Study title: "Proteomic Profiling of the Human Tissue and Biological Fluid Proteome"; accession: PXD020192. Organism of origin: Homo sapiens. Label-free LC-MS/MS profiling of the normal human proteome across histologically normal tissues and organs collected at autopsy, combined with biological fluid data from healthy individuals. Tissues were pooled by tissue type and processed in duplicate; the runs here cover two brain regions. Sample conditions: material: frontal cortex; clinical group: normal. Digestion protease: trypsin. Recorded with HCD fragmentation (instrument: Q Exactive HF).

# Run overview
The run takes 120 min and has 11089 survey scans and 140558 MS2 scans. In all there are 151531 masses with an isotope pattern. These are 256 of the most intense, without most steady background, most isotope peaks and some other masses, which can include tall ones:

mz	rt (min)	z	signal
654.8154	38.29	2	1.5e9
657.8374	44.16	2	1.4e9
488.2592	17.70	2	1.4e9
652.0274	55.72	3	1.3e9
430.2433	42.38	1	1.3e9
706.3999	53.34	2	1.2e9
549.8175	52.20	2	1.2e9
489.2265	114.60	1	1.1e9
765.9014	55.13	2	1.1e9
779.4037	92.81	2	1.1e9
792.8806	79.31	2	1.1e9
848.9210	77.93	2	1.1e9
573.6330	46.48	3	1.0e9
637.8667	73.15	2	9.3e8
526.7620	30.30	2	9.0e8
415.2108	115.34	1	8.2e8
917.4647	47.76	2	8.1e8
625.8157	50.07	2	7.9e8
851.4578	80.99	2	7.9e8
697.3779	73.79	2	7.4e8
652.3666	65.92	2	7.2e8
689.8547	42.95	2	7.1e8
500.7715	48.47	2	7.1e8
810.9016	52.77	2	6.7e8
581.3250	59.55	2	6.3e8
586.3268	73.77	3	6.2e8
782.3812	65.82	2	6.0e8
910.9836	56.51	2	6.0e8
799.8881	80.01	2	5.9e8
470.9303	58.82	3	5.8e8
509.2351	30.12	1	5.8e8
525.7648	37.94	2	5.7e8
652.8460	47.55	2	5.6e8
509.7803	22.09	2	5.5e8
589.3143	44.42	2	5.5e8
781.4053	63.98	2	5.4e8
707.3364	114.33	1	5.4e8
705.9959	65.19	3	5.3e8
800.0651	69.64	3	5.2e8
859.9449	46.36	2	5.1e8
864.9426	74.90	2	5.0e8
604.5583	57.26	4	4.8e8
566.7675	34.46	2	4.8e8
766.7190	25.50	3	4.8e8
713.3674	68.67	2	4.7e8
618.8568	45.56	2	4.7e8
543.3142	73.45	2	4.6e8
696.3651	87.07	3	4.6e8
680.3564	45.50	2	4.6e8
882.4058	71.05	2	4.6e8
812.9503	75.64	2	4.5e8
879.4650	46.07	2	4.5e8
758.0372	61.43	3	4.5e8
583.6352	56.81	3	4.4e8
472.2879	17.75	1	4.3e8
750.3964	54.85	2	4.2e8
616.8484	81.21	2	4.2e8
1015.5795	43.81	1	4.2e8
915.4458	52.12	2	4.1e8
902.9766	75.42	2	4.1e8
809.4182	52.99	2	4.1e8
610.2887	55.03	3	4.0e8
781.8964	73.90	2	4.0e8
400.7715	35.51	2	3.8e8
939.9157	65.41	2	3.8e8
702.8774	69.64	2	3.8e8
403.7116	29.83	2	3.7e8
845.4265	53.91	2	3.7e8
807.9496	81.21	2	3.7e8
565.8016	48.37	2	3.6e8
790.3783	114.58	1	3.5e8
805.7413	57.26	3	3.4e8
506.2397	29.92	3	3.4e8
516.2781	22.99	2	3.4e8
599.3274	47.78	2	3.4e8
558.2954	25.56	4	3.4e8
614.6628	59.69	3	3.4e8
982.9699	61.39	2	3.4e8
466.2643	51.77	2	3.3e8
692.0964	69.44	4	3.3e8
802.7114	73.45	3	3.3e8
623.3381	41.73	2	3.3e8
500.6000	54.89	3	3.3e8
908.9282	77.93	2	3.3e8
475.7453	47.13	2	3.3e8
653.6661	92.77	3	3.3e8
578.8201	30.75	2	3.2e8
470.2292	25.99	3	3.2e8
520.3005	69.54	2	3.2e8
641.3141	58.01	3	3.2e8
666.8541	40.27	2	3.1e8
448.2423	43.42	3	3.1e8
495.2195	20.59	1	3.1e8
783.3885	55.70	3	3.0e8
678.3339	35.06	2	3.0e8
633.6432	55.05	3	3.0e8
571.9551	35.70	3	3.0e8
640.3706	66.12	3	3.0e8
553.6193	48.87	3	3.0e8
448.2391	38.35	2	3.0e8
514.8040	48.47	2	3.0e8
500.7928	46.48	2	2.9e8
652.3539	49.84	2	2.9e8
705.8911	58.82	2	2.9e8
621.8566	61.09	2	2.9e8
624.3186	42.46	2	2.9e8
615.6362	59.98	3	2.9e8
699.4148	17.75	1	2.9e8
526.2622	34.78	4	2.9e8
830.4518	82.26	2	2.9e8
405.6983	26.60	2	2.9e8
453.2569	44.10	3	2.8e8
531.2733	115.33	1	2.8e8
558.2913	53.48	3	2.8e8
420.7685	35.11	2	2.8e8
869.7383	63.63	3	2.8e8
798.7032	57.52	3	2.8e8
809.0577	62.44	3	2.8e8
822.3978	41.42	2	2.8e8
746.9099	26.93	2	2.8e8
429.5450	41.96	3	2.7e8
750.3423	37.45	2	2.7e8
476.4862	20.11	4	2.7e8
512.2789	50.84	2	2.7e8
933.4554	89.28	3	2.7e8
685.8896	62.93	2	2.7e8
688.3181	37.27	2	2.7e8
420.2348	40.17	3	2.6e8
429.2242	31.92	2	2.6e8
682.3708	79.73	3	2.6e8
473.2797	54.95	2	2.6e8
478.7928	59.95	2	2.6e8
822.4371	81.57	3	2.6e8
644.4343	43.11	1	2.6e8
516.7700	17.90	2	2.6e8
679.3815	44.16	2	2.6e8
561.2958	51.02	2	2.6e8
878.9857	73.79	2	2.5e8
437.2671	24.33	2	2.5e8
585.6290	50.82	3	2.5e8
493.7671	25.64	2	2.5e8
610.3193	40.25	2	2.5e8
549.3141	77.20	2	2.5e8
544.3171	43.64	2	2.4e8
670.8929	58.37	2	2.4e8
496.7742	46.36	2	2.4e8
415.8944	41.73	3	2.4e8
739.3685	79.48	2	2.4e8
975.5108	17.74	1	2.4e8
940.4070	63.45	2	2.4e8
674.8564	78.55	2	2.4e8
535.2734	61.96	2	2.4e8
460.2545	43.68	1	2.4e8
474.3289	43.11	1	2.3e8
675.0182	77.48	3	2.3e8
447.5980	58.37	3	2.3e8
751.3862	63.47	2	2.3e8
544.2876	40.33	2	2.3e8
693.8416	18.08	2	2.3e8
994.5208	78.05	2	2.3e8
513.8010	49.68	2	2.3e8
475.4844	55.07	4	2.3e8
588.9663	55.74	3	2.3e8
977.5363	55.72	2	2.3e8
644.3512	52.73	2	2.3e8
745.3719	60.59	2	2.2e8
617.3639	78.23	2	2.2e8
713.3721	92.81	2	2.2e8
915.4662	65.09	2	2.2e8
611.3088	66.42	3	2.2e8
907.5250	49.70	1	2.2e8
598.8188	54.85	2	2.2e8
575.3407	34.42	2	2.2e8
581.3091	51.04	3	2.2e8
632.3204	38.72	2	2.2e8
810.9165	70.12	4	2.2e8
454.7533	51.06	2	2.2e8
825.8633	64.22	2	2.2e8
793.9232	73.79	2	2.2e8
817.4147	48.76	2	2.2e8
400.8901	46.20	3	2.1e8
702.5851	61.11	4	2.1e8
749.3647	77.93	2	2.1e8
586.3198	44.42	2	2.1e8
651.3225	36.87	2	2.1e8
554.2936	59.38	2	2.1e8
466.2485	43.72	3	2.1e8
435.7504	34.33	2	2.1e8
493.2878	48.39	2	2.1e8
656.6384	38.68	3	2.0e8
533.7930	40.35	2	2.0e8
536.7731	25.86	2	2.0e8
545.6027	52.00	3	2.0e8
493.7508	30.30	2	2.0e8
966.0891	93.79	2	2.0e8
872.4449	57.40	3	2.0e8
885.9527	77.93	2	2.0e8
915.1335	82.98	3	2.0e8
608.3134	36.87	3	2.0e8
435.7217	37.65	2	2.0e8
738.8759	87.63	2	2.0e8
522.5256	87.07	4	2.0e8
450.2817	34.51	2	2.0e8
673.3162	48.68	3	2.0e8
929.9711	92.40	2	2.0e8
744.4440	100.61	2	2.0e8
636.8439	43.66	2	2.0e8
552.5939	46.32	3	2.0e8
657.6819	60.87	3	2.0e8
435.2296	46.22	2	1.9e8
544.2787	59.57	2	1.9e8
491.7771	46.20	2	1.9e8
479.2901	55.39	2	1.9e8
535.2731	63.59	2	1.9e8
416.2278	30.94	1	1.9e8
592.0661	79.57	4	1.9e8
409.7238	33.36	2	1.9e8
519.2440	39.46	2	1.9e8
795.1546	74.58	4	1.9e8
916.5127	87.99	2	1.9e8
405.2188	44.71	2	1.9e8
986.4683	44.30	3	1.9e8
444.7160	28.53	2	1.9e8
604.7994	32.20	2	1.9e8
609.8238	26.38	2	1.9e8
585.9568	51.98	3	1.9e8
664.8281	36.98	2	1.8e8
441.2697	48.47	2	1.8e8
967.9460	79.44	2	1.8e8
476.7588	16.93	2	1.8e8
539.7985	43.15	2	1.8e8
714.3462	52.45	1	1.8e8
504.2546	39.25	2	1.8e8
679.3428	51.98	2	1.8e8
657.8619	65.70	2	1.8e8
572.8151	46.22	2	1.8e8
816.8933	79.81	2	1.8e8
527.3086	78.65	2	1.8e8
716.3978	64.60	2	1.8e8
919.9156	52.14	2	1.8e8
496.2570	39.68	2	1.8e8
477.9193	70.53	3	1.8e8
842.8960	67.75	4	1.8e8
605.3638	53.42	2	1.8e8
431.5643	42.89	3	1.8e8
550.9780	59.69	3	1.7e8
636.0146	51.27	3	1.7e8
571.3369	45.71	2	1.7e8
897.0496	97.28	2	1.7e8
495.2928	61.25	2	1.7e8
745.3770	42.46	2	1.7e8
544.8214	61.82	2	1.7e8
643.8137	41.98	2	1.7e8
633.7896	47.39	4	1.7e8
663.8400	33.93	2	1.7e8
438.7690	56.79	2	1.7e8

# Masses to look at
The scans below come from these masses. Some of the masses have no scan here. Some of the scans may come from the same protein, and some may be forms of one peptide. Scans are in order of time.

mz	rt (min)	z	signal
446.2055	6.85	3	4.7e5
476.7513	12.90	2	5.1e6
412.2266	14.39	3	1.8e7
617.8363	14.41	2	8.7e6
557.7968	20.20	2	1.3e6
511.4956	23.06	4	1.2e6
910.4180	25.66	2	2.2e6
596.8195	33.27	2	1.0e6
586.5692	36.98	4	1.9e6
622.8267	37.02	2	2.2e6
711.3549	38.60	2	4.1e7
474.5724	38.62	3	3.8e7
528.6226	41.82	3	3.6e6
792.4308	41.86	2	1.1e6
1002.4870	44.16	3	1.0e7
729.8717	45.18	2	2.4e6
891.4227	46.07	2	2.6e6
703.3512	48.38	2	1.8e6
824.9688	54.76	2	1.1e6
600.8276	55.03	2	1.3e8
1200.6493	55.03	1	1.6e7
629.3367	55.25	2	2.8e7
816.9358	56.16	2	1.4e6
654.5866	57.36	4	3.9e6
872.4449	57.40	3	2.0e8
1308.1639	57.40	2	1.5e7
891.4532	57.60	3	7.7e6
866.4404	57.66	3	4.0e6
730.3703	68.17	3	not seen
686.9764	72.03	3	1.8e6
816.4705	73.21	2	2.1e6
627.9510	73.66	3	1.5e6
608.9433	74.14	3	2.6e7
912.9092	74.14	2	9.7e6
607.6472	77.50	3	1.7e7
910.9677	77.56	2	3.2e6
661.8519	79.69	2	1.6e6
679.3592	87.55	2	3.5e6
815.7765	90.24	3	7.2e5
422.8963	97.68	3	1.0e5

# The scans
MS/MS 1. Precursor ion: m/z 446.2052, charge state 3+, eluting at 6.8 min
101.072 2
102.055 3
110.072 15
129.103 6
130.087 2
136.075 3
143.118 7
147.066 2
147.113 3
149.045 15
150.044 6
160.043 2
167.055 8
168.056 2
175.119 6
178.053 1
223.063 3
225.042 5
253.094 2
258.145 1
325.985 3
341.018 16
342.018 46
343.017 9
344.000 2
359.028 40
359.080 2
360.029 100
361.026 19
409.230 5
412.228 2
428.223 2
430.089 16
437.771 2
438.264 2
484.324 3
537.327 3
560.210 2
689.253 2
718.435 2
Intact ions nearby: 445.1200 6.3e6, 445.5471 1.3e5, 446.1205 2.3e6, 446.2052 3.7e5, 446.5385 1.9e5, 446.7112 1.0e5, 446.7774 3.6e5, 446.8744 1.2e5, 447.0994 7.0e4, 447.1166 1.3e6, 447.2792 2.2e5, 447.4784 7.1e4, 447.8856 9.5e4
Best hit: HDSGYEVHHQK 90%
Protein: Amyloid-beta precursor protein (APP, P05067)
Identified fragments: 101.072: immonium Q, 102.055: immonium E, 110.072: immonium H, 129.103: y1-H2O, 130.087: y1-NH3, 136.075: immonium Y, 147.113: y1, 253.094: b2, 258.145: y2-NH3, 412.228: y3, 560.210: b5, 689.253: b6

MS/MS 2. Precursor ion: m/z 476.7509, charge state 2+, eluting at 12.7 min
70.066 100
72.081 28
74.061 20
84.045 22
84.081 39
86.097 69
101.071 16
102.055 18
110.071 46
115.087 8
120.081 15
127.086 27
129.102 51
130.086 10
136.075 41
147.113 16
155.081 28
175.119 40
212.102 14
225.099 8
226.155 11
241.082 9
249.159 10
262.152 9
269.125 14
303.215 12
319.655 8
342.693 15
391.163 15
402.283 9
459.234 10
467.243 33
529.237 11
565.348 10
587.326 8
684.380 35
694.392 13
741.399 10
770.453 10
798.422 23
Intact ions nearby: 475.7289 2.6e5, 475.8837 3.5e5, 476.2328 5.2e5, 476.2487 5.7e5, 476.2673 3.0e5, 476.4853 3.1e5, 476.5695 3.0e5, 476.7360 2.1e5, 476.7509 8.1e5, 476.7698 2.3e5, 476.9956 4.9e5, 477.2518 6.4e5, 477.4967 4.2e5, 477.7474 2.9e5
Best hit: GPGGPGGAGVAR 85%; or anything else 15%
Protein: Neurogranin (NRGN, Q92686)
Identified fragments: 70.066: immonium P, 72.081: immonium V, 127.086: a2, 155.081: b2, 175.119: y1, 212.102: b3, 269.125: b4, 342.693: y8²⁺, 587.326: y7, 684.380: y8, 741.399: y9, 798.422: y10

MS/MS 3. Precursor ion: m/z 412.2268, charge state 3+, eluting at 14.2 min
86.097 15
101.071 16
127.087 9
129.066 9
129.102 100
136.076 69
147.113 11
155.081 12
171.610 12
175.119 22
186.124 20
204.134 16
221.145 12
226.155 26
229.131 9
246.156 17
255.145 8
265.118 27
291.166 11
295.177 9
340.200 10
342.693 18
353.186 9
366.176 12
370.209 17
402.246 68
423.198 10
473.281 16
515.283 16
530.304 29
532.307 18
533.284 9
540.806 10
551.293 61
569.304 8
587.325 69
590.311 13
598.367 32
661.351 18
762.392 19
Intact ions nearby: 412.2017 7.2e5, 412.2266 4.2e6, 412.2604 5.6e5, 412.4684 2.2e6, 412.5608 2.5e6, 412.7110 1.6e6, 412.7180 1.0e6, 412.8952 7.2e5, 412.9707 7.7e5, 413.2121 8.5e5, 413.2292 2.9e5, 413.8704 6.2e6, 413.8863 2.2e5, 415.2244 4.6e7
Relative to scan 2, this peptide measures about 282.17 Da heavier. Recurring here: scan 2's y1, y7 and y8²⁺. Moved by the same mass: that scan's b4 to 551.293 (b7 here).
Best hit: KGPGPGGPGGAGVAR 99%
Protein: Neurogranin (NRGN, Q92686)
Identified fragments: 101.071: int(GA-CO), 127.087: int(GP-CO), 129.066: int(GA), 155.081: int(GP), 175.119: y1, 186.124: b2, 229.131: y2-NH3, 246.156: y2, 340.200: b4, 342.693: y8²⁺, 353.186: b9²⁺, 366.176: int(PGPGG), 402.246: y4, 423.198: int(PGGPGG), 473.281: y5, 530.304: y6, 533.284: b7-H2O, 551.293: b7, 587.325: y7, 762.392: b10

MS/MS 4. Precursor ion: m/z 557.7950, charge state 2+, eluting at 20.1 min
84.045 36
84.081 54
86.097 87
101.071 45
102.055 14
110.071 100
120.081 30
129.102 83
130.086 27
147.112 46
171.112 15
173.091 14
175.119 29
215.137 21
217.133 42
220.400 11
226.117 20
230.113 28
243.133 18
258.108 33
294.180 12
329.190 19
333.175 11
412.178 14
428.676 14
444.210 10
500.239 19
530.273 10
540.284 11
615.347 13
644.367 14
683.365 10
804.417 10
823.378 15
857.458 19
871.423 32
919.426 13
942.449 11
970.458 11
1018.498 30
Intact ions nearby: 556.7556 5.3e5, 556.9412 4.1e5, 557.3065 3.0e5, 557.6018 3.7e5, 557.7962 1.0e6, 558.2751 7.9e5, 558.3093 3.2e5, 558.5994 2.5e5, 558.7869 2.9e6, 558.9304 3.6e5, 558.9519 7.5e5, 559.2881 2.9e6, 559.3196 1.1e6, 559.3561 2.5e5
Best hit: (cam)-AEVNGLAAQGK 35%; or anything else 65%
Protein: Fructose-bisphosphate aldolase C (ALDOC, P09972), if the peptide is right
Identified fragments: 84.045: immonium E-H2O, 84.081: immonium K-NH3, 86.097: immonium L/I, 101.071: a1, 102.055: immonium E, 129.102: y1-H2O, 130.086: y1-NH3, 147.112: y1, 230.113: a2, 258.108: b2, 294.180: y6²⁺, 644.367: y7

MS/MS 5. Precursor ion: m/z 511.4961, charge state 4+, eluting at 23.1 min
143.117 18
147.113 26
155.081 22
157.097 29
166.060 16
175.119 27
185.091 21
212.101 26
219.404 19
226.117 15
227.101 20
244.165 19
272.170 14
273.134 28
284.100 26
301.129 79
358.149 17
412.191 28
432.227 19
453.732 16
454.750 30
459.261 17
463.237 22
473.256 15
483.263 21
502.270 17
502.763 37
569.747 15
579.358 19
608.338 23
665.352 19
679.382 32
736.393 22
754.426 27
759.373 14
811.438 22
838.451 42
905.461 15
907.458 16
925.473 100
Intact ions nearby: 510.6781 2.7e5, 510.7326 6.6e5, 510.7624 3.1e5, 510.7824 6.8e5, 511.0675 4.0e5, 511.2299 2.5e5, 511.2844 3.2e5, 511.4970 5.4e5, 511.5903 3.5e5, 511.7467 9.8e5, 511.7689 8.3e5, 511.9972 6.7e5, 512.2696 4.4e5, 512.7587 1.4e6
Best hit: no peptide assigned

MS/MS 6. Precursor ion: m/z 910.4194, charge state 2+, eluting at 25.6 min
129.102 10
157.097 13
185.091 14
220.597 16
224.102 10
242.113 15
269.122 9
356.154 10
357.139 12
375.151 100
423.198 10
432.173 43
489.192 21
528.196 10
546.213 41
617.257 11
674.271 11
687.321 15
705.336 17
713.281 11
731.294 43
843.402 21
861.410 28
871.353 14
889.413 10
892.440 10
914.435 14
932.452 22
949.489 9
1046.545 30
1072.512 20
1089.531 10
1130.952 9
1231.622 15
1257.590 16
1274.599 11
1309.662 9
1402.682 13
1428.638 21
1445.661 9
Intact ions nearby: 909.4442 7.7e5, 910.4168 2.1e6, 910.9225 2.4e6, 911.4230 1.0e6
Best hit: GPGPGGPGGAGVAR(cit)GGAGGGPSGD 40%; or anything else 60%
Protein: Neurogranin (NRGN, Q92686), if the peptide is right
Identified fragments: 129.102: int(GV-CO), 157.097: int(GV), 185.091: int(PS), 224.102: int(GPS-H2O), 242.113: int(GPS), 269.122: int(GPGG), 357.139: y4-H2O, 375.151: y4, 423.198: b6, 432.173: y5, 489.192: y6, 528.196: y7-H2O, 546.213: y7, 617.257: y8, 674.271: y9, 687.321: b10-H2O, 705.336: b10, 713.281: y10-H2O, 731.294: y10, 843.402: b12-H2O, 861.410: b12, 871.353: y11-NH3, 914.435: b13-H2O, 932.452: b13, 1072.512: b14-NH3, 1089.531: b14, 1257.590: b17-NH3, 1274.599: b17, 1428.638: b20-NH3, 1445.661: b20

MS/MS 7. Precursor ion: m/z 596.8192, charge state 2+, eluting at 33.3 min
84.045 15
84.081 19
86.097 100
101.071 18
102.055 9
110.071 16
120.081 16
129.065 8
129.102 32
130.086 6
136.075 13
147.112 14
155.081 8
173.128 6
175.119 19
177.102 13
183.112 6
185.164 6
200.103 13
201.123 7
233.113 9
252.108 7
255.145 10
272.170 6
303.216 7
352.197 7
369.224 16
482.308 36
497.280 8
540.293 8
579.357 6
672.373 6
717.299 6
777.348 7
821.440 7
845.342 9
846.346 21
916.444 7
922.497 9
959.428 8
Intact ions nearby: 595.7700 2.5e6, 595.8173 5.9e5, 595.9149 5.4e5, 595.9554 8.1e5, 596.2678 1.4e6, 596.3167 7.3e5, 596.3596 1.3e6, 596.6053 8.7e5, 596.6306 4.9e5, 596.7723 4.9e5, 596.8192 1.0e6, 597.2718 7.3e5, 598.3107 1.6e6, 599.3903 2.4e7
Best hit: AGAATEEFIKR 99%
Protein: Fructose-bisphosphate aldolase C (ALDOC, P09972)
Identified fragments: 84.045: immonium E-H2O, 84.081: immonium K-NH3, 86.097: immonium L/I, 101.071: a2, 102.055: immonium E, 120.081: immonium F, 129.065: b2, 175.119: y1, 200.103: b3, 303.216: y2, 497.280: y8²⁺, 777.348: b8, 821.440: y6, 922.497: y7

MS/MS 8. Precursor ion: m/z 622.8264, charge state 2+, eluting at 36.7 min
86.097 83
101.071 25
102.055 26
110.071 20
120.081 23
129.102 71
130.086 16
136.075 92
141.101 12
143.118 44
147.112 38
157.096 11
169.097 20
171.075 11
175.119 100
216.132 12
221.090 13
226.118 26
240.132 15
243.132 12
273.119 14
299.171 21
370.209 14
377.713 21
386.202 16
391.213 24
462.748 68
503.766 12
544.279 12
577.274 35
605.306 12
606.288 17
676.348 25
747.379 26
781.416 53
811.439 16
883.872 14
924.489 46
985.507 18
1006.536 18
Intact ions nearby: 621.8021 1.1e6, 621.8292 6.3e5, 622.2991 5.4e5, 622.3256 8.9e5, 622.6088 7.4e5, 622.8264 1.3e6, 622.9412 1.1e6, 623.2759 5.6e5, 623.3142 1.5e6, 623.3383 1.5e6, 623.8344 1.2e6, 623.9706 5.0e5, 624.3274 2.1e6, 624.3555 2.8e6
Best hit: unidentified

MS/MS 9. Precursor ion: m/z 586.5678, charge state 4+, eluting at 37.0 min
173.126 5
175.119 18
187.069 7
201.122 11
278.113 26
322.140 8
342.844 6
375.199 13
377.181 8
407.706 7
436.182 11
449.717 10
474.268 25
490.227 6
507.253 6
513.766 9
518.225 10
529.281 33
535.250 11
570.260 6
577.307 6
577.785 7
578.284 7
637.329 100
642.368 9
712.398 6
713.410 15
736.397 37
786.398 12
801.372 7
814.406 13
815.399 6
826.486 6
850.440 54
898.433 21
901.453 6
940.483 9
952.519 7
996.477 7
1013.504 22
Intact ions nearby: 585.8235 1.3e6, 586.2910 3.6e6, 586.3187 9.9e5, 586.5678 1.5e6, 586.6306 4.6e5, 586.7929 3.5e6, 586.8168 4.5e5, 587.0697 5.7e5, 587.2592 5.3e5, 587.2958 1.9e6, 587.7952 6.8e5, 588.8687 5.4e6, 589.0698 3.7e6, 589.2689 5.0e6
Best hit: KAVLVVHPDKATGQPYEQYAK as its M+1 isotope 45%; or anything else 55%
Protein: Auxilin (DNAJC6, O75061), if the peptide is right
Identified fragments: 201.122: y2-NH3, 449.717: y7²⁺, 578.284: y15³⁺, 801.372: y6, 898.433: y7, 1013.504: y18-H2O²⁺

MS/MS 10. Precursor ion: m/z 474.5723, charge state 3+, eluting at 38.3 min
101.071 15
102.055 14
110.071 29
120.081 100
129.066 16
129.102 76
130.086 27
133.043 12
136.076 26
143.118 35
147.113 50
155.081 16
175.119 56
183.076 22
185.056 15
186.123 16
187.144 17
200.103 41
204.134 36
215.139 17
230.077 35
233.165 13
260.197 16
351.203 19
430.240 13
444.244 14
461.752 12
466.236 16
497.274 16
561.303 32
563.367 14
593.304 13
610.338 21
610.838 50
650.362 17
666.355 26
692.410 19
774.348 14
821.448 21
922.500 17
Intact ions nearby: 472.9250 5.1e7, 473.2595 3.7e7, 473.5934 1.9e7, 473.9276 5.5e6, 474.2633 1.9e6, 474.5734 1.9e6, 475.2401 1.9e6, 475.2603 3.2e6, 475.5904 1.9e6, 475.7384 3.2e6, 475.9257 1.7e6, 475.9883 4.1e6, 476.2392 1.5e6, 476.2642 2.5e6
Against scan 7, this peptide measures about 229.07 Da heavier. Recurring here: scan 7's y1, y6, y7 and y8²⁺.
Best hit: DNAGAATEEFIKR 99%
Protein: Fructose-bisphosphate aldolase C (ALDOC, P09972)
Identified fragments: 102.055: immonium E, 120.081: immonium F, 175.119: y1, 200.103: int(AGA), 230.077: b2, 461.752: y7²⁺, 497.274: y8²⁺, 561.303: y10²⁺, 563.367: y4, 692.410: y5, 821.448: y6, 922.500: y7

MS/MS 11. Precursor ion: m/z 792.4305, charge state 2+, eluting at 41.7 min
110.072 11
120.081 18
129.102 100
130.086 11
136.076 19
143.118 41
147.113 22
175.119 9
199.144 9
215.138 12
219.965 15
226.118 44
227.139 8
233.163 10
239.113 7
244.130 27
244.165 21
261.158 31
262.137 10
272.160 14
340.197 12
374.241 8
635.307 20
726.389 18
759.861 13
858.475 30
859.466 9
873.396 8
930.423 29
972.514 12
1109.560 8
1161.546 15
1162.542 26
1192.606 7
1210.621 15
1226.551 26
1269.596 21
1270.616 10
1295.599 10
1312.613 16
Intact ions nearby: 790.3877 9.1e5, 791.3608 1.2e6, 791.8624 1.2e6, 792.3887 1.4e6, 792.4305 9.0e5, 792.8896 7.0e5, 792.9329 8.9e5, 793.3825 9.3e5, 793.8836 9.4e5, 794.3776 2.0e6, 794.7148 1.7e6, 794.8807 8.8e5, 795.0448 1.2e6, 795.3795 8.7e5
Best hit: FLITHNPTNATLNK 99%
Protein: Protein tyrosine phosphatase type IVA 1 (PTP4A1, Q93096) (or a close relative)
Identified fragments: 110.072: immonium H, 120.081: immonium F, 129.102: y1-H2O, 130.086: y1-NH3, 147.113: y1, 233.163: a2, 244.130: y2-NH3, 261.158: b2, 374.241: b3, 726.389: b6, 858.475: y8, 972.514: y9, 1109.560: b10, 1192.606: b11-H2O, 1210.621: b11

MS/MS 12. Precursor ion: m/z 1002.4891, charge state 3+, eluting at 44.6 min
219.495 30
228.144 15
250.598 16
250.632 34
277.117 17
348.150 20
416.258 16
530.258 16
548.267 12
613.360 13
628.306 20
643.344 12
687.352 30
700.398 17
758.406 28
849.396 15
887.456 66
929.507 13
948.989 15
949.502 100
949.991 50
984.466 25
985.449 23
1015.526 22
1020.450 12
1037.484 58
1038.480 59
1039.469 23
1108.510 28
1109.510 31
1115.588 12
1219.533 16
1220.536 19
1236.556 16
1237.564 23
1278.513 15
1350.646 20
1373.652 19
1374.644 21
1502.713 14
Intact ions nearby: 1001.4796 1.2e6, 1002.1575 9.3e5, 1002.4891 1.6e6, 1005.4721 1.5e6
Best hit: no reliable match

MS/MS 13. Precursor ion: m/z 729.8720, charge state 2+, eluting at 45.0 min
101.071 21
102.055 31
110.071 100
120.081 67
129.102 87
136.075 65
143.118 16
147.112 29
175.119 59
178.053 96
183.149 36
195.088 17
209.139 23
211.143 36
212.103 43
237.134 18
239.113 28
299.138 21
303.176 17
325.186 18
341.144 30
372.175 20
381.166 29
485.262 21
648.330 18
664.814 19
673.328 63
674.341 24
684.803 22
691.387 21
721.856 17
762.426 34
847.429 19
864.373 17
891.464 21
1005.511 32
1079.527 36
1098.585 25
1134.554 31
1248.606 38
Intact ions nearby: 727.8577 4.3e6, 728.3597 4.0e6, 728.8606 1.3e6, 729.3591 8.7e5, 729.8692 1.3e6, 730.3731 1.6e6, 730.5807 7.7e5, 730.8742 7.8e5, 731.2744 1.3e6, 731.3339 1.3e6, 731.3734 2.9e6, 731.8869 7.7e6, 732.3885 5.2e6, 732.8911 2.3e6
Best hit: IPNENEAQFQIR 99%
Protein: AP-1 complex subunit beta-1 (AP1B1, Q10567)
Identified fragments: 101.071: immonium Q, 102.055: immonium E, 120.081: immonium F, 175.119: y1, 183.149: a2, 211.143: b2, 325.186: b3, 341.144: int(PNE), 664.814: y11-NH3²⁺, 673.328: y11²⁺, 691.387: y5, 762.426: y6, 891.464: y7, 1005.511: y8, 1134.554: y9, 1248.606: y10

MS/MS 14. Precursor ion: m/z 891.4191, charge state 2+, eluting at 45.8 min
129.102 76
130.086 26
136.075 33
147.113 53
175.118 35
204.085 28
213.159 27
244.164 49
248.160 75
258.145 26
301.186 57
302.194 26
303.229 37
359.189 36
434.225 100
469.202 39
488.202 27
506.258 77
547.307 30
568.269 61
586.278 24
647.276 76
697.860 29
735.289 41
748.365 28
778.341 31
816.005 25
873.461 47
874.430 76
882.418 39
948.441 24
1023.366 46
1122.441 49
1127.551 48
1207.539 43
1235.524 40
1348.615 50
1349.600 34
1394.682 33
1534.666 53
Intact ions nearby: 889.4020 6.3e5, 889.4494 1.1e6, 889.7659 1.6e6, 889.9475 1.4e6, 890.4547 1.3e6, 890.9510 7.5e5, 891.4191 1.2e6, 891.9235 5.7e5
Best hit: NGC(cam)RPYC(cam)DVLIGETK 99%
Protein: Auxilin (DNAJC6, O75061)
Identified fragments: 129.102: y1-H2O, 130.086: y1-NH3, 136.075: immonium Y, 147.113: y1, 248.160: y2, 359.189: y3-H2O, 434.225: y4, 488.202: b4, 547.307: y5, 882.418: prec-H2O²⁺, 1023.366: b8, 1122.441: b9, 1207.539: a10, 1235.524: b10, 1348.615: b11, 1534.666: b13

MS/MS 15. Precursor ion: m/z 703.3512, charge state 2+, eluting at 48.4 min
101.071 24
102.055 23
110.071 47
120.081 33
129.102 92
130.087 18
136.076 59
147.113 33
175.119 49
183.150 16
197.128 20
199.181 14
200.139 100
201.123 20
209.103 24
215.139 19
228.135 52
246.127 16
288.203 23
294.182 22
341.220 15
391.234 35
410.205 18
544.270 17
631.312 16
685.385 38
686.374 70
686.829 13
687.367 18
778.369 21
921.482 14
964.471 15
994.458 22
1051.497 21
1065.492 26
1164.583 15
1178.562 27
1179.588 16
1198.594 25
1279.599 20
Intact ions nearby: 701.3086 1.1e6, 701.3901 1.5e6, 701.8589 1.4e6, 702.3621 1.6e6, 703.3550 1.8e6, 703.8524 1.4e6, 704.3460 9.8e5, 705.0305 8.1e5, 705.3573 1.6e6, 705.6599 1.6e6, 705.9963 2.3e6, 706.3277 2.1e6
Best hit: (cam)-GILAADESVGSMAK 35%; or anything else 65%
Protein: Fructose-bisphosphate aldolase C (ALDOC, P09972), if the peptide is right
Identified fragments: 102.055: immonium E, 129.102: y1-H2O, 130.087: y1-NH3, 147.113: y1, 200.139: a2, 201.123: y2-NH3, 228.135: b2, 341.220: b3, 994.458: y10, 1065.492: y11, 1178.562: y12

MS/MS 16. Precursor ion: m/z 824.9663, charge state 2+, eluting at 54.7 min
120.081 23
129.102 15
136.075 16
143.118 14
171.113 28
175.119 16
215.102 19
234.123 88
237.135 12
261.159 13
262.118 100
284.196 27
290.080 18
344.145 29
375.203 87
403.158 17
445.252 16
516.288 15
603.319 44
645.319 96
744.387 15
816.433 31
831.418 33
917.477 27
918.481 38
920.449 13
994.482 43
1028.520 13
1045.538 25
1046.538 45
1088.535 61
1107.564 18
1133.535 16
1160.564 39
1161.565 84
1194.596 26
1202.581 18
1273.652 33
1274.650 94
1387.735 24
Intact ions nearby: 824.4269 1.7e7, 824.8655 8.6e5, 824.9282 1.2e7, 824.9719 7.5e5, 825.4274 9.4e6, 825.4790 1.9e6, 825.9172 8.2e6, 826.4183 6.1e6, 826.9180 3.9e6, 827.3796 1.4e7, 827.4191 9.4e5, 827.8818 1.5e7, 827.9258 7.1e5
Best hit: LFSNLKDNLKDTLK 60%; or anything else 40%
Protein: Auxilin (DNAJC6, O75061), if the peptide is right
Identified fragments: 120.081: immonium F, 129.102: y1-H2O, 261.159: b2
Another precursor seems to contribute: NFILDQTNVSAAAQR, charge 2, m/z 824.43; its peaks: 175.119: y1, 262.118: b2, 375.203: b3, 445.252: y4, 516.288: y5, 603.319: y6, 816.433: y8, 917.477: y9, 1045.538: b9, 1160.564: y11, 1273.652: y12

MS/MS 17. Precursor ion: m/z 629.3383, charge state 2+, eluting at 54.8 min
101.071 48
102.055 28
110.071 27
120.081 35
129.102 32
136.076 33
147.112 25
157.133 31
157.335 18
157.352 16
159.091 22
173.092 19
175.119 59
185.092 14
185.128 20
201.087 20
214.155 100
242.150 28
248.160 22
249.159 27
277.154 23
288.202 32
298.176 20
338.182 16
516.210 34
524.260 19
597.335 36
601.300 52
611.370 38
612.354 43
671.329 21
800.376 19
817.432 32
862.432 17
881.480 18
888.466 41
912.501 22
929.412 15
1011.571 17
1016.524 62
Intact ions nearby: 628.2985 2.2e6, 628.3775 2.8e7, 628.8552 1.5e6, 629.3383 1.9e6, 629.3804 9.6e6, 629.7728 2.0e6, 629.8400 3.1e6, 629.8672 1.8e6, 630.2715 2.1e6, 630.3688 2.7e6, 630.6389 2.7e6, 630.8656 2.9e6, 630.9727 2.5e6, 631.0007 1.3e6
Best hit: (cam)-ALQASALNAWR 30%; or anything else 70%
Protein: Fructose-bisphosphate aldolase C (ALDOC, P09972), if the peptide is right
Identified fragments: 101.071: a1, 159.091: immonium W, 175.119: y1, 214.155: a2, 242.150: b2, 817.432: y7, 888.466: y8, 1016.524: y9

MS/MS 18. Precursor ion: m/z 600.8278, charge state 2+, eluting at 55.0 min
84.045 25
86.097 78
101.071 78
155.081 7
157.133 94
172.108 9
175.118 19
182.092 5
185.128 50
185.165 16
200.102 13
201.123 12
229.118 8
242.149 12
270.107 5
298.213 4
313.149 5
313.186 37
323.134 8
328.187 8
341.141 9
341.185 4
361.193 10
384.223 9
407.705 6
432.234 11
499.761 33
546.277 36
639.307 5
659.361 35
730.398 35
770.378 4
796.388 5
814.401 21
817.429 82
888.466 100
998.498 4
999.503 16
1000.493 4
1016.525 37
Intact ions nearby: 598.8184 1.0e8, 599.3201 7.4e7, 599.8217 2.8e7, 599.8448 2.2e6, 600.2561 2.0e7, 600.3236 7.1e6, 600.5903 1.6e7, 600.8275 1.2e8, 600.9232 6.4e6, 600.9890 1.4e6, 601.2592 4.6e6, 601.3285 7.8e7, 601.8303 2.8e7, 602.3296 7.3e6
Best hit: ALQASALNAWR 99%
Protein: Fructose-bisphosphate aldolase C (ALDOC, P09972)
Identified fragments: 84.045: immonium Q-NH3, 86.097: immonium L/I, 101.071: immonium Q, 157.133: a2, 172.108: int(QA-CO), 175.118: y1, 185.128: b2, 200.102: int(QA), 242.149: int(LQ), 313.186: b3, 361.193: y2, 384.223: b4, 432.234: y3, 499.761: y9-H2O²⁺, 546.277: y4, 659.361: y5, 730.398: y6, 817.429: y7, 888.466: y8, 999.503: y9-NH3, 1016.525: y9

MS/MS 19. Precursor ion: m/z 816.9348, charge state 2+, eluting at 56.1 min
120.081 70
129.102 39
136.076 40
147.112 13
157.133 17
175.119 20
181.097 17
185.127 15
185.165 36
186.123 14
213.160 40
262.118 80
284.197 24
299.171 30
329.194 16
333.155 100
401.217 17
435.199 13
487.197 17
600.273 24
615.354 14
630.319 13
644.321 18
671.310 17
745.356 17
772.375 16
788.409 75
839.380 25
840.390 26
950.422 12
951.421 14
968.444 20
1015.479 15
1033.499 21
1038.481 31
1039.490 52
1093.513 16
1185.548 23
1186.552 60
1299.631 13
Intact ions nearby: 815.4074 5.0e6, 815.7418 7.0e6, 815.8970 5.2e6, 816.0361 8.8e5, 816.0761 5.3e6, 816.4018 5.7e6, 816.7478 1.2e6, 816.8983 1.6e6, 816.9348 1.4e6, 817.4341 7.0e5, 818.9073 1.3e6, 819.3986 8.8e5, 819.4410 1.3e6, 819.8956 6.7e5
Best hit: KQALVSDLETIC(cam)GAK 60%; or anything else 40%
Protein: Tripartite motif-containing protein 3 (TRIM3, O75382), if the peptide is right
Identified fragments: 129.102: y1-H2O, 147.112: y1, 435.199: y4, 1093.513: y10

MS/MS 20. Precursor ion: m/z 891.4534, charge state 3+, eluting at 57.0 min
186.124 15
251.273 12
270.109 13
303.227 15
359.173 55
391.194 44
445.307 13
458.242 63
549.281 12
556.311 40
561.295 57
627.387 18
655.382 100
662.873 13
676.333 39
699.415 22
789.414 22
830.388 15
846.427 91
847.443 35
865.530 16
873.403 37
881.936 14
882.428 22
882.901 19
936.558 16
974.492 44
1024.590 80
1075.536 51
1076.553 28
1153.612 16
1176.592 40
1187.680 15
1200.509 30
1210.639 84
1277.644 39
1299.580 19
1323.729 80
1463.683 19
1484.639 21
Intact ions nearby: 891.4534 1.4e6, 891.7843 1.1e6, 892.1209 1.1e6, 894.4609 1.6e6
Best hit: (cam)-VDKGVVPLAGTDGETTTQGLDGLSER 55%; or VDK(cam)GVVPLAGTDGETTTQGLDGLSER 10%; or anything else 35%
Same sequence; the site is what is uncertain.
Protein: Fructose-bisphosphate aldolase C (ALDOC, P09972), if the peptide is right
Identified fragments, taking the likeliest candidate: 186.124: int(KG), 391.194: y3, 556.311: b5, 561.295: y5, 627.387: a6, 655.382: b6, 676.333: y6, 789.414: y7, 846.427: y8, 865.530: b8, 936.558: b9, 974.492: y9, 1075.536: y10, 1176.592: y11, 1277.644: y12, 1463.683: y14

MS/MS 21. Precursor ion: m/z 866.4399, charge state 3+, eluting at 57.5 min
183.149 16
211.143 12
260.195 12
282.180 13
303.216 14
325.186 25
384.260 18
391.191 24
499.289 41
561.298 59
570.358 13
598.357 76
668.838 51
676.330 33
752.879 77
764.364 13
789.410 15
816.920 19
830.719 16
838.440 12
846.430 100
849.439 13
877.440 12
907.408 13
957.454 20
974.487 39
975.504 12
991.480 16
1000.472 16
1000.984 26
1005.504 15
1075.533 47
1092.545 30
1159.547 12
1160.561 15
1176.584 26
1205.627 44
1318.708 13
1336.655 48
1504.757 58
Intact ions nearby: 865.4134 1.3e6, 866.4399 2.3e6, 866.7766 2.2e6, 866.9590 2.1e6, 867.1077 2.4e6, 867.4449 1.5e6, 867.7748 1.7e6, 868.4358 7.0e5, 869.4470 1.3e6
Best hit: VDKGVVPLAGT(-h2o)DGETTTQGLDGLSER 10%; or VDKGVVPLAGTDGET(-h2o)TTQGLDGLSER 10%; or VDKGVVPLAGTD(-h2o)GETTTQGLDGLSER 10%; or VDKGVVPLAGTDGE(-h2o)TTTQGLDGLSER 5%; or anything else 65%
Same sequence; the site is what is uncertain.
Protein: Fructose-bisphosphate aldolase C (ALDOC, P09972), if the peptide is right
Identified fragments, taking the likeliest candidate: 183.149: int(PL-CO), 211.143: int(PL), 282.180: int(PLA), 325.186: b3-H2O, 384.260: int(KGVV), 391.191: y3, 499.289: b5, 561.298: y5, 570.358: a6, 598.357: b6, 676.330: y6, 752.879: b16-H2O²⁺, 789.410: y7, 846.430: y8, 957.454: y9-NH3, 974.487: y9, 991.480: y20-H2O²⁺, 1000.472: y20²⁺, 1075.533: y10, 1159.547: y11-NH3, 1176.584: y11, 1504.757: b16-H2O

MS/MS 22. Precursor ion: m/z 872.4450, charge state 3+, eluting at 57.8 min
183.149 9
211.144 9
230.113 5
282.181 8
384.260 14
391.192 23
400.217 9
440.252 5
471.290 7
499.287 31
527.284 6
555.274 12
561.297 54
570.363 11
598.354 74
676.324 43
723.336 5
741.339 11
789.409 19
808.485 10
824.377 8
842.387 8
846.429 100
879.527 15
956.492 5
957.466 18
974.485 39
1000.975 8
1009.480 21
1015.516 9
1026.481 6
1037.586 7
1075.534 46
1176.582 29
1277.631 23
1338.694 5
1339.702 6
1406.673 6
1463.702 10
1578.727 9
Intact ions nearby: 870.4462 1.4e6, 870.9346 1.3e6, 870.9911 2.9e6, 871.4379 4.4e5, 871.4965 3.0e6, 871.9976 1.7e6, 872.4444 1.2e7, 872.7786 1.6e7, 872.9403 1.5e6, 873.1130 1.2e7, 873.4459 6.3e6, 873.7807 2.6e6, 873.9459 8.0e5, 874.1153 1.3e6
Best hit: VDKGVVPLAGTDGETTTQGLDGLSER 99%
Protein: Fructose-bisphosphate aldolase C (ALDOC, P09972)
Identified fragments: 183.149: int(PL-CO), 211.144: int(PL), 230.113: int(TQ), 282.181: int(PLA), 384.260: int(KGVV), 391.192: y3, 400.217: b4, 440.252: int(PLAGT), 471.290: a5, 499.287: b5, 555.274: int(PLAGTD), 561.297: y5, 570.363: a6, 598.354: b6, 676.324: y6, 789.409: y7, 808.485: b8, 846.429: y8, 879.527: b9, 957.466: y9-NH3, 974.485: y9, 1000.975: y20-NH3²⁺, 1009.480: y20²⁺, 1037.586: b11, 1075.534: y10, 1176.582: y11, 1277.631: y12, 1338.694: b14, 1339.702: b14+i, 1406.673: y13, 1463.702: y14, 1578.727: y15

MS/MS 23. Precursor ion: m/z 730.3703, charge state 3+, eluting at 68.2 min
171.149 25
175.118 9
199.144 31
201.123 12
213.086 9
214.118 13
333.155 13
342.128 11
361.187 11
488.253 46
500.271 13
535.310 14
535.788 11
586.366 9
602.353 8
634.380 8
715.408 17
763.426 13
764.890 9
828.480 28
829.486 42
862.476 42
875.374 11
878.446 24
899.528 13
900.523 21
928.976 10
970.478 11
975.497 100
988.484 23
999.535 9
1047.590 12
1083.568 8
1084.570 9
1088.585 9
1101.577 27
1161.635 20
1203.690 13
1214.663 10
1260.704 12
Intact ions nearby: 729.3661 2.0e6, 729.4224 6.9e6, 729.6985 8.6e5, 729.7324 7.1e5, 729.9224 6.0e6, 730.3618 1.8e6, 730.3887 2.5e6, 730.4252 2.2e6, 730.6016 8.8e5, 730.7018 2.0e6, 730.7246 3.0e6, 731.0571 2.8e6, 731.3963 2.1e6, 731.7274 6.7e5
Best hit: FGQAEKTELDAHFENLLAR 90%
Protein: Endophilin-B2 (SH3GLB2, Q9NR46)
Identified fragments: 175.118: y1, 333.155: b3, 500.271: y8²⁺, 535.788: y9²⁺, 586.366: y5, 715.408: y6, 764.890: y13²⁺, 862.476: y7, 928.976: y16²⁺, 999.535: y8

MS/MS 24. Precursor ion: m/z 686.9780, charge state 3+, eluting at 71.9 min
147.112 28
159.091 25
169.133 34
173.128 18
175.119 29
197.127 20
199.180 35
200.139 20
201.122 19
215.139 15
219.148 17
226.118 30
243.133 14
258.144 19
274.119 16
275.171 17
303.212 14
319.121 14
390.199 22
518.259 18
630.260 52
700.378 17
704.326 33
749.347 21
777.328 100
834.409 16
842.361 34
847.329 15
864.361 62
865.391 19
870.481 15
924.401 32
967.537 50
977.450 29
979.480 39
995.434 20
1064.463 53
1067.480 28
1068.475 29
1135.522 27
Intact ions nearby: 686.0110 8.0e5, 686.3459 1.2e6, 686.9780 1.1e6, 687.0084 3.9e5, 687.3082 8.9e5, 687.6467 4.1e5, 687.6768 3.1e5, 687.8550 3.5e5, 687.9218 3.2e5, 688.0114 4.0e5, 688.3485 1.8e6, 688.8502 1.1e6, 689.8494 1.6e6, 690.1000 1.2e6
Best hit: HYGQSGFFASLC(cam)WQDQK 99%
Protein: Auxilin (DNAJC6, O75061)
Identified fragments: 147.112: y1, 159.091: immonium W, 173.128: int(SL-CO), 201.122: int(SL), 258.144: y2-NH3, 274.119: int(LC(cam)), 275.171: y2, 390.199: y3, 518.259: y4, 630.260: b6, 704.326: y5, 777.328: b7, 847.329: y6-NH3, 864.361: y6, 924.401: b8, 977.450: y7, 995.434: b9, 1064.463: y8, 1135.522: y9

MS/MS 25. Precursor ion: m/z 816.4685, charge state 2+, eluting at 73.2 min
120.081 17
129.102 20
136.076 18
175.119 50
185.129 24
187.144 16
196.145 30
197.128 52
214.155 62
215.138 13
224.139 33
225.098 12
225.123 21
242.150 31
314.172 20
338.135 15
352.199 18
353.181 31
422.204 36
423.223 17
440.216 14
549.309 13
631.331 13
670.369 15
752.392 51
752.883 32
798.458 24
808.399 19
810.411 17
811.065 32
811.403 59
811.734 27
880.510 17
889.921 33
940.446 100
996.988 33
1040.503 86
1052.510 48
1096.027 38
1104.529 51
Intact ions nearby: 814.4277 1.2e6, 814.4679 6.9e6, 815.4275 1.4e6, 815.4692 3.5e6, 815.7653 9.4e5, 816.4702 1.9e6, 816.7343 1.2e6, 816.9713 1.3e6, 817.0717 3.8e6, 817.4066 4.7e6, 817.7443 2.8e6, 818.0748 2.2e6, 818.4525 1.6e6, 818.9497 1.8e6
Best hit: HSTLISIPHSLLWK 60%; or anything else 40%
Protein: BTB/POZ domain-containing protein KCTD16 (KCTD16, Q68DU8), if the peptide is right
Identified fragments: 129.102: y1-H2O, 225.098: b2, 880.510: y7

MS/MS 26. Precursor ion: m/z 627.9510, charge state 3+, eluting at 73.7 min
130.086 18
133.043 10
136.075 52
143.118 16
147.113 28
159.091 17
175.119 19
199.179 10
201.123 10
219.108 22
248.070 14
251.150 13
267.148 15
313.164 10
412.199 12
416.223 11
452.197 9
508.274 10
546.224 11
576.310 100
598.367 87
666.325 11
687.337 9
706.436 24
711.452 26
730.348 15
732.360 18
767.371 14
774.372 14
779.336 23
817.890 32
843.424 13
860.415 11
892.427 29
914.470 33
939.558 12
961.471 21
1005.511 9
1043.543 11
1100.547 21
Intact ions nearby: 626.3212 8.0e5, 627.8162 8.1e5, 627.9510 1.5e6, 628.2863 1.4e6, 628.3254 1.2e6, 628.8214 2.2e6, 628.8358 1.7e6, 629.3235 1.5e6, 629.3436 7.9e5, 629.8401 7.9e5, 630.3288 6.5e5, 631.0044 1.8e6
Best hit: SC(cam)SSSC(cam)AVH(cam)DLIFWR 35%; or SC(cam)SSSC(cam)AVHD(cam)LIFWR 5%; or anything else 60%
Same sequence; the site is what is uncertain.
Protein: Isoform 3 of Reticulon-3 (RTN3, O95197-3) (or a close relative), if the peptide is right
Identified fragments, taking the likeliest candidate: 133.043: immonium C(cam), 159.091: immonium W, 175.119: y1, 248.070: b2, 416.223: y6-H2O²⁺, 687.337: y10²⁺, 774.372: y12²⁺, 817.890: y13²⁺, 1043.543: y7

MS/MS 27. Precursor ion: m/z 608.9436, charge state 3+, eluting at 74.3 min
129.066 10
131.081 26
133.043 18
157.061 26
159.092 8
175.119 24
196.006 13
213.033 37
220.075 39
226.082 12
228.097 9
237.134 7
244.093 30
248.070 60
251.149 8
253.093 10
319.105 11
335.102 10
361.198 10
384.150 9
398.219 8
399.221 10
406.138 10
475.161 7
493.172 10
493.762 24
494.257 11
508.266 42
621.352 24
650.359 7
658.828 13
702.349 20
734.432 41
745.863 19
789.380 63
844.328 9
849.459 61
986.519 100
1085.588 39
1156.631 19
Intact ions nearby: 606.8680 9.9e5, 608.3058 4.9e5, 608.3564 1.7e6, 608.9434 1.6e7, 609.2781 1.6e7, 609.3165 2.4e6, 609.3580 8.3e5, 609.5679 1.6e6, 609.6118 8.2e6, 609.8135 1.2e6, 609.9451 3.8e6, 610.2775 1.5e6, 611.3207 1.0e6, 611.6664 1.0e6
Best hit: SC(cam)SSSC(cam)AVHDLIFWR 99%
Protein: Isoform 3 of Reticulon-3 (RTN3, O95197-3) (or a close relative)
Identified fragments: 133.043: immonium C(cam), 159.092: immonium W, 175.119: y1, 220.075: a2, 237.134: int(VH), 248.070: b2, 253.093: int(HD), 319.105: int(SC(cam)A), 335.102: b3, 361.198: y2, 406.138: int(SSC(cam)A), 493.762: y7²⁺, 508.266: y3, 621.352: y4, 658.828: y10²⁺, 702.349: y11²⁺, 734.432: y5, 745.863: y12²⁺, 789.380: y13²⁺, 849.459: y6, 986.519: y7, 1085.588: y8, 1156.631: y9

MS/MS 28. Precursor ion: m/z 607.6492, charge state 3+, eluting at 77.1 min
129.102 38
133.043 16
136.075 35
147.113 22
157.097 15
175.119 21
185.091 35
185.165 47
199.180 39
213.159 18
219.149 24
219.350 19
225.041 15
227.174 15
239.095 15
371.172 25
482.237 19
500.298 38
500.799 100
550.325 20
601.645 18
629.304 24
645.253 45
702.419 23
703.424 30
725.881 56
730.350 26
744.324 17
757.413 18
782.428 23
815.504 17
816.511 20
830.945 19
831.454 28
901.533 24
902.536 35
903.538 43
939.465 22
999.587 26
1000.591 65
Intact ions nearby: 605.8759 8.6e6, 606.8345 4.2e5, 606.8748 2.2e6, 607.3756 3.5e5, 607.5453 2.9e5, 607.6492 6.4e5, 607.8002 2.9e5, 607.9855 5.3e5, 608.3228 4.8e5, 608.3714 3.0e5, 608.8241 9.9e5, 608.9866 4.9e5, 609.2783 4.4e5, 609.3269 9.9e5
Best hit: C(cam)PLPRPWALTFSYGR 99%
Protein: Fructose-bisphosphate aldolase C (ALDOC, P09972)
Identified fragments: 133.043: a1, 136.075: immonium Y, 175.119: y1, 371.172: b3, 482.237: y4, 601.645: prec-H2O³⁺, 629.304: y5, 725.881: y12²⁺, 730.350: y6, 782.428: y13²⁺, 830.945: y14²⁺, 831.454: y14²⁺+i

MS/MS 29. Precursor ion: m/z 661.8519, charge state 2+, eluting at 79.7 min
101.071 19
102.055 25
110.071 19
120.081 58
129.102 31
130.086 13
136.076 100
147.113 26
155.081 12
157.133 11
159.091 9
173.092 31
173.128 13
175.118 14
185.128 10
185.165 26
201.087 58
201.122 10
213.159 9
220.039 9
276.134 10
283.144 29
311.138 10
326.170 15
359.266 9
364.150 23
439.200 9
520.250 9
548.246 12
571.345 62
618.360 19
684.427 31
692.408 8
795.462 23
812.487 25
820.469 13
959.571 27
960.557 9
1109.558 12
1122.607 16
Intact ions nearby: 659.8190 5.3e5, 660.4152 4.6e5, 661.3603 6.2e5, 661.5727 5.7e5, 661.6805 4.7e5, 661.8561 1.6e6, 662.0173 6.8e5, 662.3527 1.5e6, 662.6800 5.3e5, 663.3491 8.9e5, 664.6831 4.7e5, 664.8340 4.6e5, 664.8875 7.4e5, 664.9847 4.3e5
Best hit: AEYFQLPDLVK 99%
Protein: BTB/POZ domain-containing protein KCTD16 (KCTD16, Q68DU8)
Identified fragments: 101.071: immonium Q, 102.055: immonium E, 120.081: immonium F, 129.102: y1-H2O, 130.086: y1-NH3, 136.076: immonium Y, 147.113: y1, 173.092: a2, 185.165: int(LV-CO), 201.087: b2, 213.159: int(LV), 276.134: int(FQ), 283.144: int(YF-CO), 311.138: int(YF), 326.170: int(LPD), 359.266: y3, 364.150: b3, 439.200: int(YFQ), 571.345: y5, 684.427: y6, 795.462: y7-NH3, 812.487: y7

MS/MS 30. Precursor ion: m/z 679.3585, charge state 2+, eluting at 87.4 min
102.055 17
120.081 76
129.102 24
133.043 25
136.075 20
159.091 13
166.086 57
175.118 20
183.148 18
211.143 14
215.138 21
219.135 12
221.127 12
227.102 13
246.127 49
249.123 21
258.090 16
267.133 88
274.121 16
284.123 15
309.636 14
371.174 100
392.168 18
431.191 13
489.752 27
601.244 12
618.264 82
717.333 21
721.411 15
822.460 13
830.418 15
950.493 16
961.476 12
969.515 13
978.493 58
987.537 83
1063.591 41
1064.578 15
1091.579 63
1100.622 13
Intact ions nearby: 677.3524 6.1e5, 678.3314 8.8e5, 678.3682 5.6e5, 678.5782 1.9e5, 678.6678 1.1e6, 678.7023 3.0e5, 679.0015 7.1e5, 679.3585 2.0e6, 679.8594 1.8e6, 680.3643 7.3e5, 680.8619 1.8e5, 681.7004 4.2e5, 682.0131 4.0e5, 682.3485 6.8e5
Compared with scan 28, the neutral mass is about 463.22 Da lighter. The peaks in common include that scan's b3. Moved by the same mass: that scan's y5 to 166.086 (y1 here), y6 to 267.133 (y2 here).
Best hit: C(cam)PLPRPWALTF 99%
Protein: Fructose-bisphosphate aldolase C (ALDOC, P09972)
Identified fragments: 120.081: immonium F, 133.043: a1, 159.091: immonium W, 166.086: y1, 183.148: int(PL-CO), 211.143: int(PL), 215.138: int(LT), 249.123: y2-H2O, 258.090: b2, 267.133: y2, 371.174: b3, 489.752: b8²⁺, 721.411: int(PRPWAL), 961.476: b8-NH3, 978.493: b8, 987.537: y8, 1091.579: b9, 1100.622: y9

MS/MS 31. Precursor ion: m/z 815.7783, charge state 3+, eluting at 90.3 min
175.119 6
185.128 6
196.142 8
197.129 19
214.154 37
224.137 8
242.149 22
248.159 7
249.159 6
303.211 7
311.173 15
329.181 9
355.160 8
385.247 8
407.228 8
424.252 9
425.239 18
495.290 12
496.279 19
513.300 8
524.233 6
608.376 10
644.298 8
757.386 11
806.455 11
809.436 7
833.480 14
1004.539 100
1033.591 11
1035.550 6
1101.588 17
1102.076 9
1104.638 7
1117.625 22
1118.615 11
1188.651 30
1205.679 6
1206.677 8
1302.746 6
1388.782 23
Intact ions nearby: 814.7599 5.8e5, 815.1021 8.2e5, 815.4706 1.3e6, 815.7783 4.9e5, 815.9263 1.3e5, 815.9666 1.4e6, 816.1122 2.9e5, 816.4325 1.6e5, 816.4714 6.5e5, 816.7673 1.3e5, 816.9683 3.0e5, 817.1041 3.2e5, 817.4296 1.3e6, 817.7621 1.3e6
Best hit: QLGAAERDFIHTASISFLTPLR as its M+2 isotope 90%
Protein: Endophilin-B2 (SH3GLB2, Q9NR46)
Identified fragments: 175.119: y1, 214.154: a2, 224.137: b2-H2O, 242.149: b2, 809.436: prec-NH3³⁺, 833.480: y7, 1033.591: y9, 1101.588: b10, 1104.638: y10, 1188.651: y11-NH3, 1205.679: y11, 1206.677: y11+i

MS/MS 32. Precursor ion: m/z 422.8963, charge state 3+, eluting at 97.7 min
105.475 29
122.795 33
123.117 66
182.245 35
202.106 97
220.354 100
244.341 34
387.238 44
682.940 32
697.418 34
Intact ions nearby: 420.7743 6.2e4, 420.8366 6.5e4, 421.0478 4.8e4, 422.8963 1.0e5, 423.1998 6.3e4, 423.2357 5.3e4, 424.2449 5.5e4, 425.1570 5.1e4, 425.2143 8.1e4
Best hit: unassigned

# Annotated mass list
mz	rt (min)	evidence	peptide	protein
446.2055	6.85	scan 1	HDSGYEVHHQK	APP
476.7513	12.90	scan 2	GPGGPGGAGVAR	NRGN
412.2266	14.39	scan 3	KGPGPGGPGGAGVAR	NRGN
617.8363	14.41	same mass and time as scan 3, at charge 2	KGPGPGGPGGAGVAR	NRGN
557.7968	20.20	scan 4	(cam)-AEVNGLAAQGK (only a guess)	ALDOC, if the peptide is right
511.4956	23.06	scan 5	no label	-
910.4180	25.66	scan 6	GPGPGGPGGAGVAR(cit)GGAGGGPSGD (only a guess)	NRGN, if the peptide is right
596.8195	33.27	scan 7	AGAATEEFIKR	ALDOC
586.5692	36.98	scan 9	KAVLVVHPDKATGQPYEQYAK as its M+1 isotope (only a guess)	DNAJC6, if the peptide is right
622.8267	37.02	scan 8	no label	-
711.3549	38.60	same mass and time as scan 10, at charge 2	DNAGAATEEFIKR	ALDOC
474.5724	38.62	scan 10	DNAGAATEEFIKR	ALDOC
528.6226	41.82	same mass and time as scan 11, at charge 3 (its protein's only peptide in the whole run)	FLITHNPTNATLNK	PTP4A1 (or a close relative) (rests on one peptide)
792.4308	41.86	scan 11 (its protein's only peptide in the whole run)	FLITHNPTNATLNK	PTP4A1 (or a close relative) (rests on one peptide)
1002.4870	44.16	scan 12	no label	-
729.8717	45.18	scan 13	IPNENEAQFQIR	AP1B1
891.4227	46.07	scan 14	NGC(cam)RPYC(cam)DVLIGETK	DNAJC6
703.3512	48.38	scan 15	(cam)-GILAADESVGSMAK (only a guess)	ALDOC, if the peptide is right
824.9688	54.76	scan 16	LFSNLKDNLKDTLK (uncertain)	DNAJC6, if the peptide is right
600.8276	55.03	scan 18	ALQASALNAWR	ALDOC
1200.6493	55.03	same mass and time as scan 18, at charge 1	ALQASALNAWR	ALDOC
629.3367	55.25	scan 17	(cam)-ALQASALNAWR (only a guess)	ALDOC, if the peptide is right
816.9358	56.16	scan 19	KQALVSDLETIC(cam)GAK (uncertain)	TRIM3, if the peptide is right
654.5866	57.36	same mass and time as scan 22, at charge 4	VDKGVVPLAGTDGETTTQGLDGLSER	ALDOC
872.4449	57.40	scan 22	VDKGVVPLAGTDGETTTQGLDGLSER	ALDOC
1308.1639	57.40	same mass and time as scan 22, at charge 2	VDKGVVPLAGTDGETTTQGLDGLSER	ALDOC
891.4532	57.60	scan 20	(cam)-VDKGVVPLAGTDGETTTQGLDGLSER (uncertain)	ALDOC, if the peptide is right
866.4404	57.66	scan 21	VDKGVVPLAGT(-h2o)DGETTTQGLDGLSER (only a guess)	ALDOC, if the peptide is right
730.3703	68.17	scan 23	FGQAEKTELDAHFENLLAR	SH3GLB2
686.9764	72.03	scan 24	HYGQSGFFASLC(cam)WQDQK	DNAJC6
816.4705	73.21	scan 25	HSTLISIPHSLLWK (uncertain)	KCTD16, if the peptide is right
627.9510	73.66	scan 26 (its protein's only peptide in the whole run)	SC(cam)SSSC(cam)AVH(cam)DLIFWR (only a guess)	RTN3 (or a close relative), if the peptide is right (rests on one peptide)
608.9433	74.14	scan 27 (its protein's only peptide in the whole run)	SC(cam)SSSC(cam)AVHDLIFWR	RTN3 (or a close relative) (rests on one peptide)
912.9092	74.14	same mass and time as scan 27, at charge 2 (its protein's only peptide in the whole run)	SC(cam)SSSC(cam)AVHDLIFWR	RTN3 (or a close relative) (rests on one peptide)
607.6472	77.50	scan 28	C(cam)PLPRPWALTFSYGR	ALDOC
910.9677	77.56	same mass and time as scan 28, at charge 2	C(cam)PLPRPWALTFSYGR	ALDOC
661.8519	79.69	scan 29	AEYFQLPDLVK	KCTD16
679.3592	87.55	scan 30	C(cam)PLPRPWALTF	ALDOC
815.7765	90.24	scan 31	QLGAAERDFIHTASISFLTPLR as its M+2 isotope	SH3GLB2
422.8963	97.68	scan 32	no label	-

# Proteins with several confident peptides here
- Scans 2 and 3: 2 peptides of Neurogranin (NRGN, Q92686). These scans cover residues 54-68 of its 78 residues. Scan 6 may belong here too.
- Scans 7, 10, 18, 22, 28 and 30: 6 peptides of Fructose-bisphosphate aldolase C (ALDOC, P09972). These scans cover residues 109-134, 290-315 and 319-331 of its 364 residues. Scans 4, 15, 17, 20 and 21 may belong here too.
- Scans 14 and 24: 2 peptides of Auxilin (DNAJC6, O75061). These scans cover residues 249-263 and 419-435 of its 913 residues. Scans 9 and 16 may belong here too.
- Scans 23 and 31: 2 peptides of Endophilin-B2 (SH3GLB2, Q9NR46). These scans cover residues 27-45 and 124-145 of its 395 residues.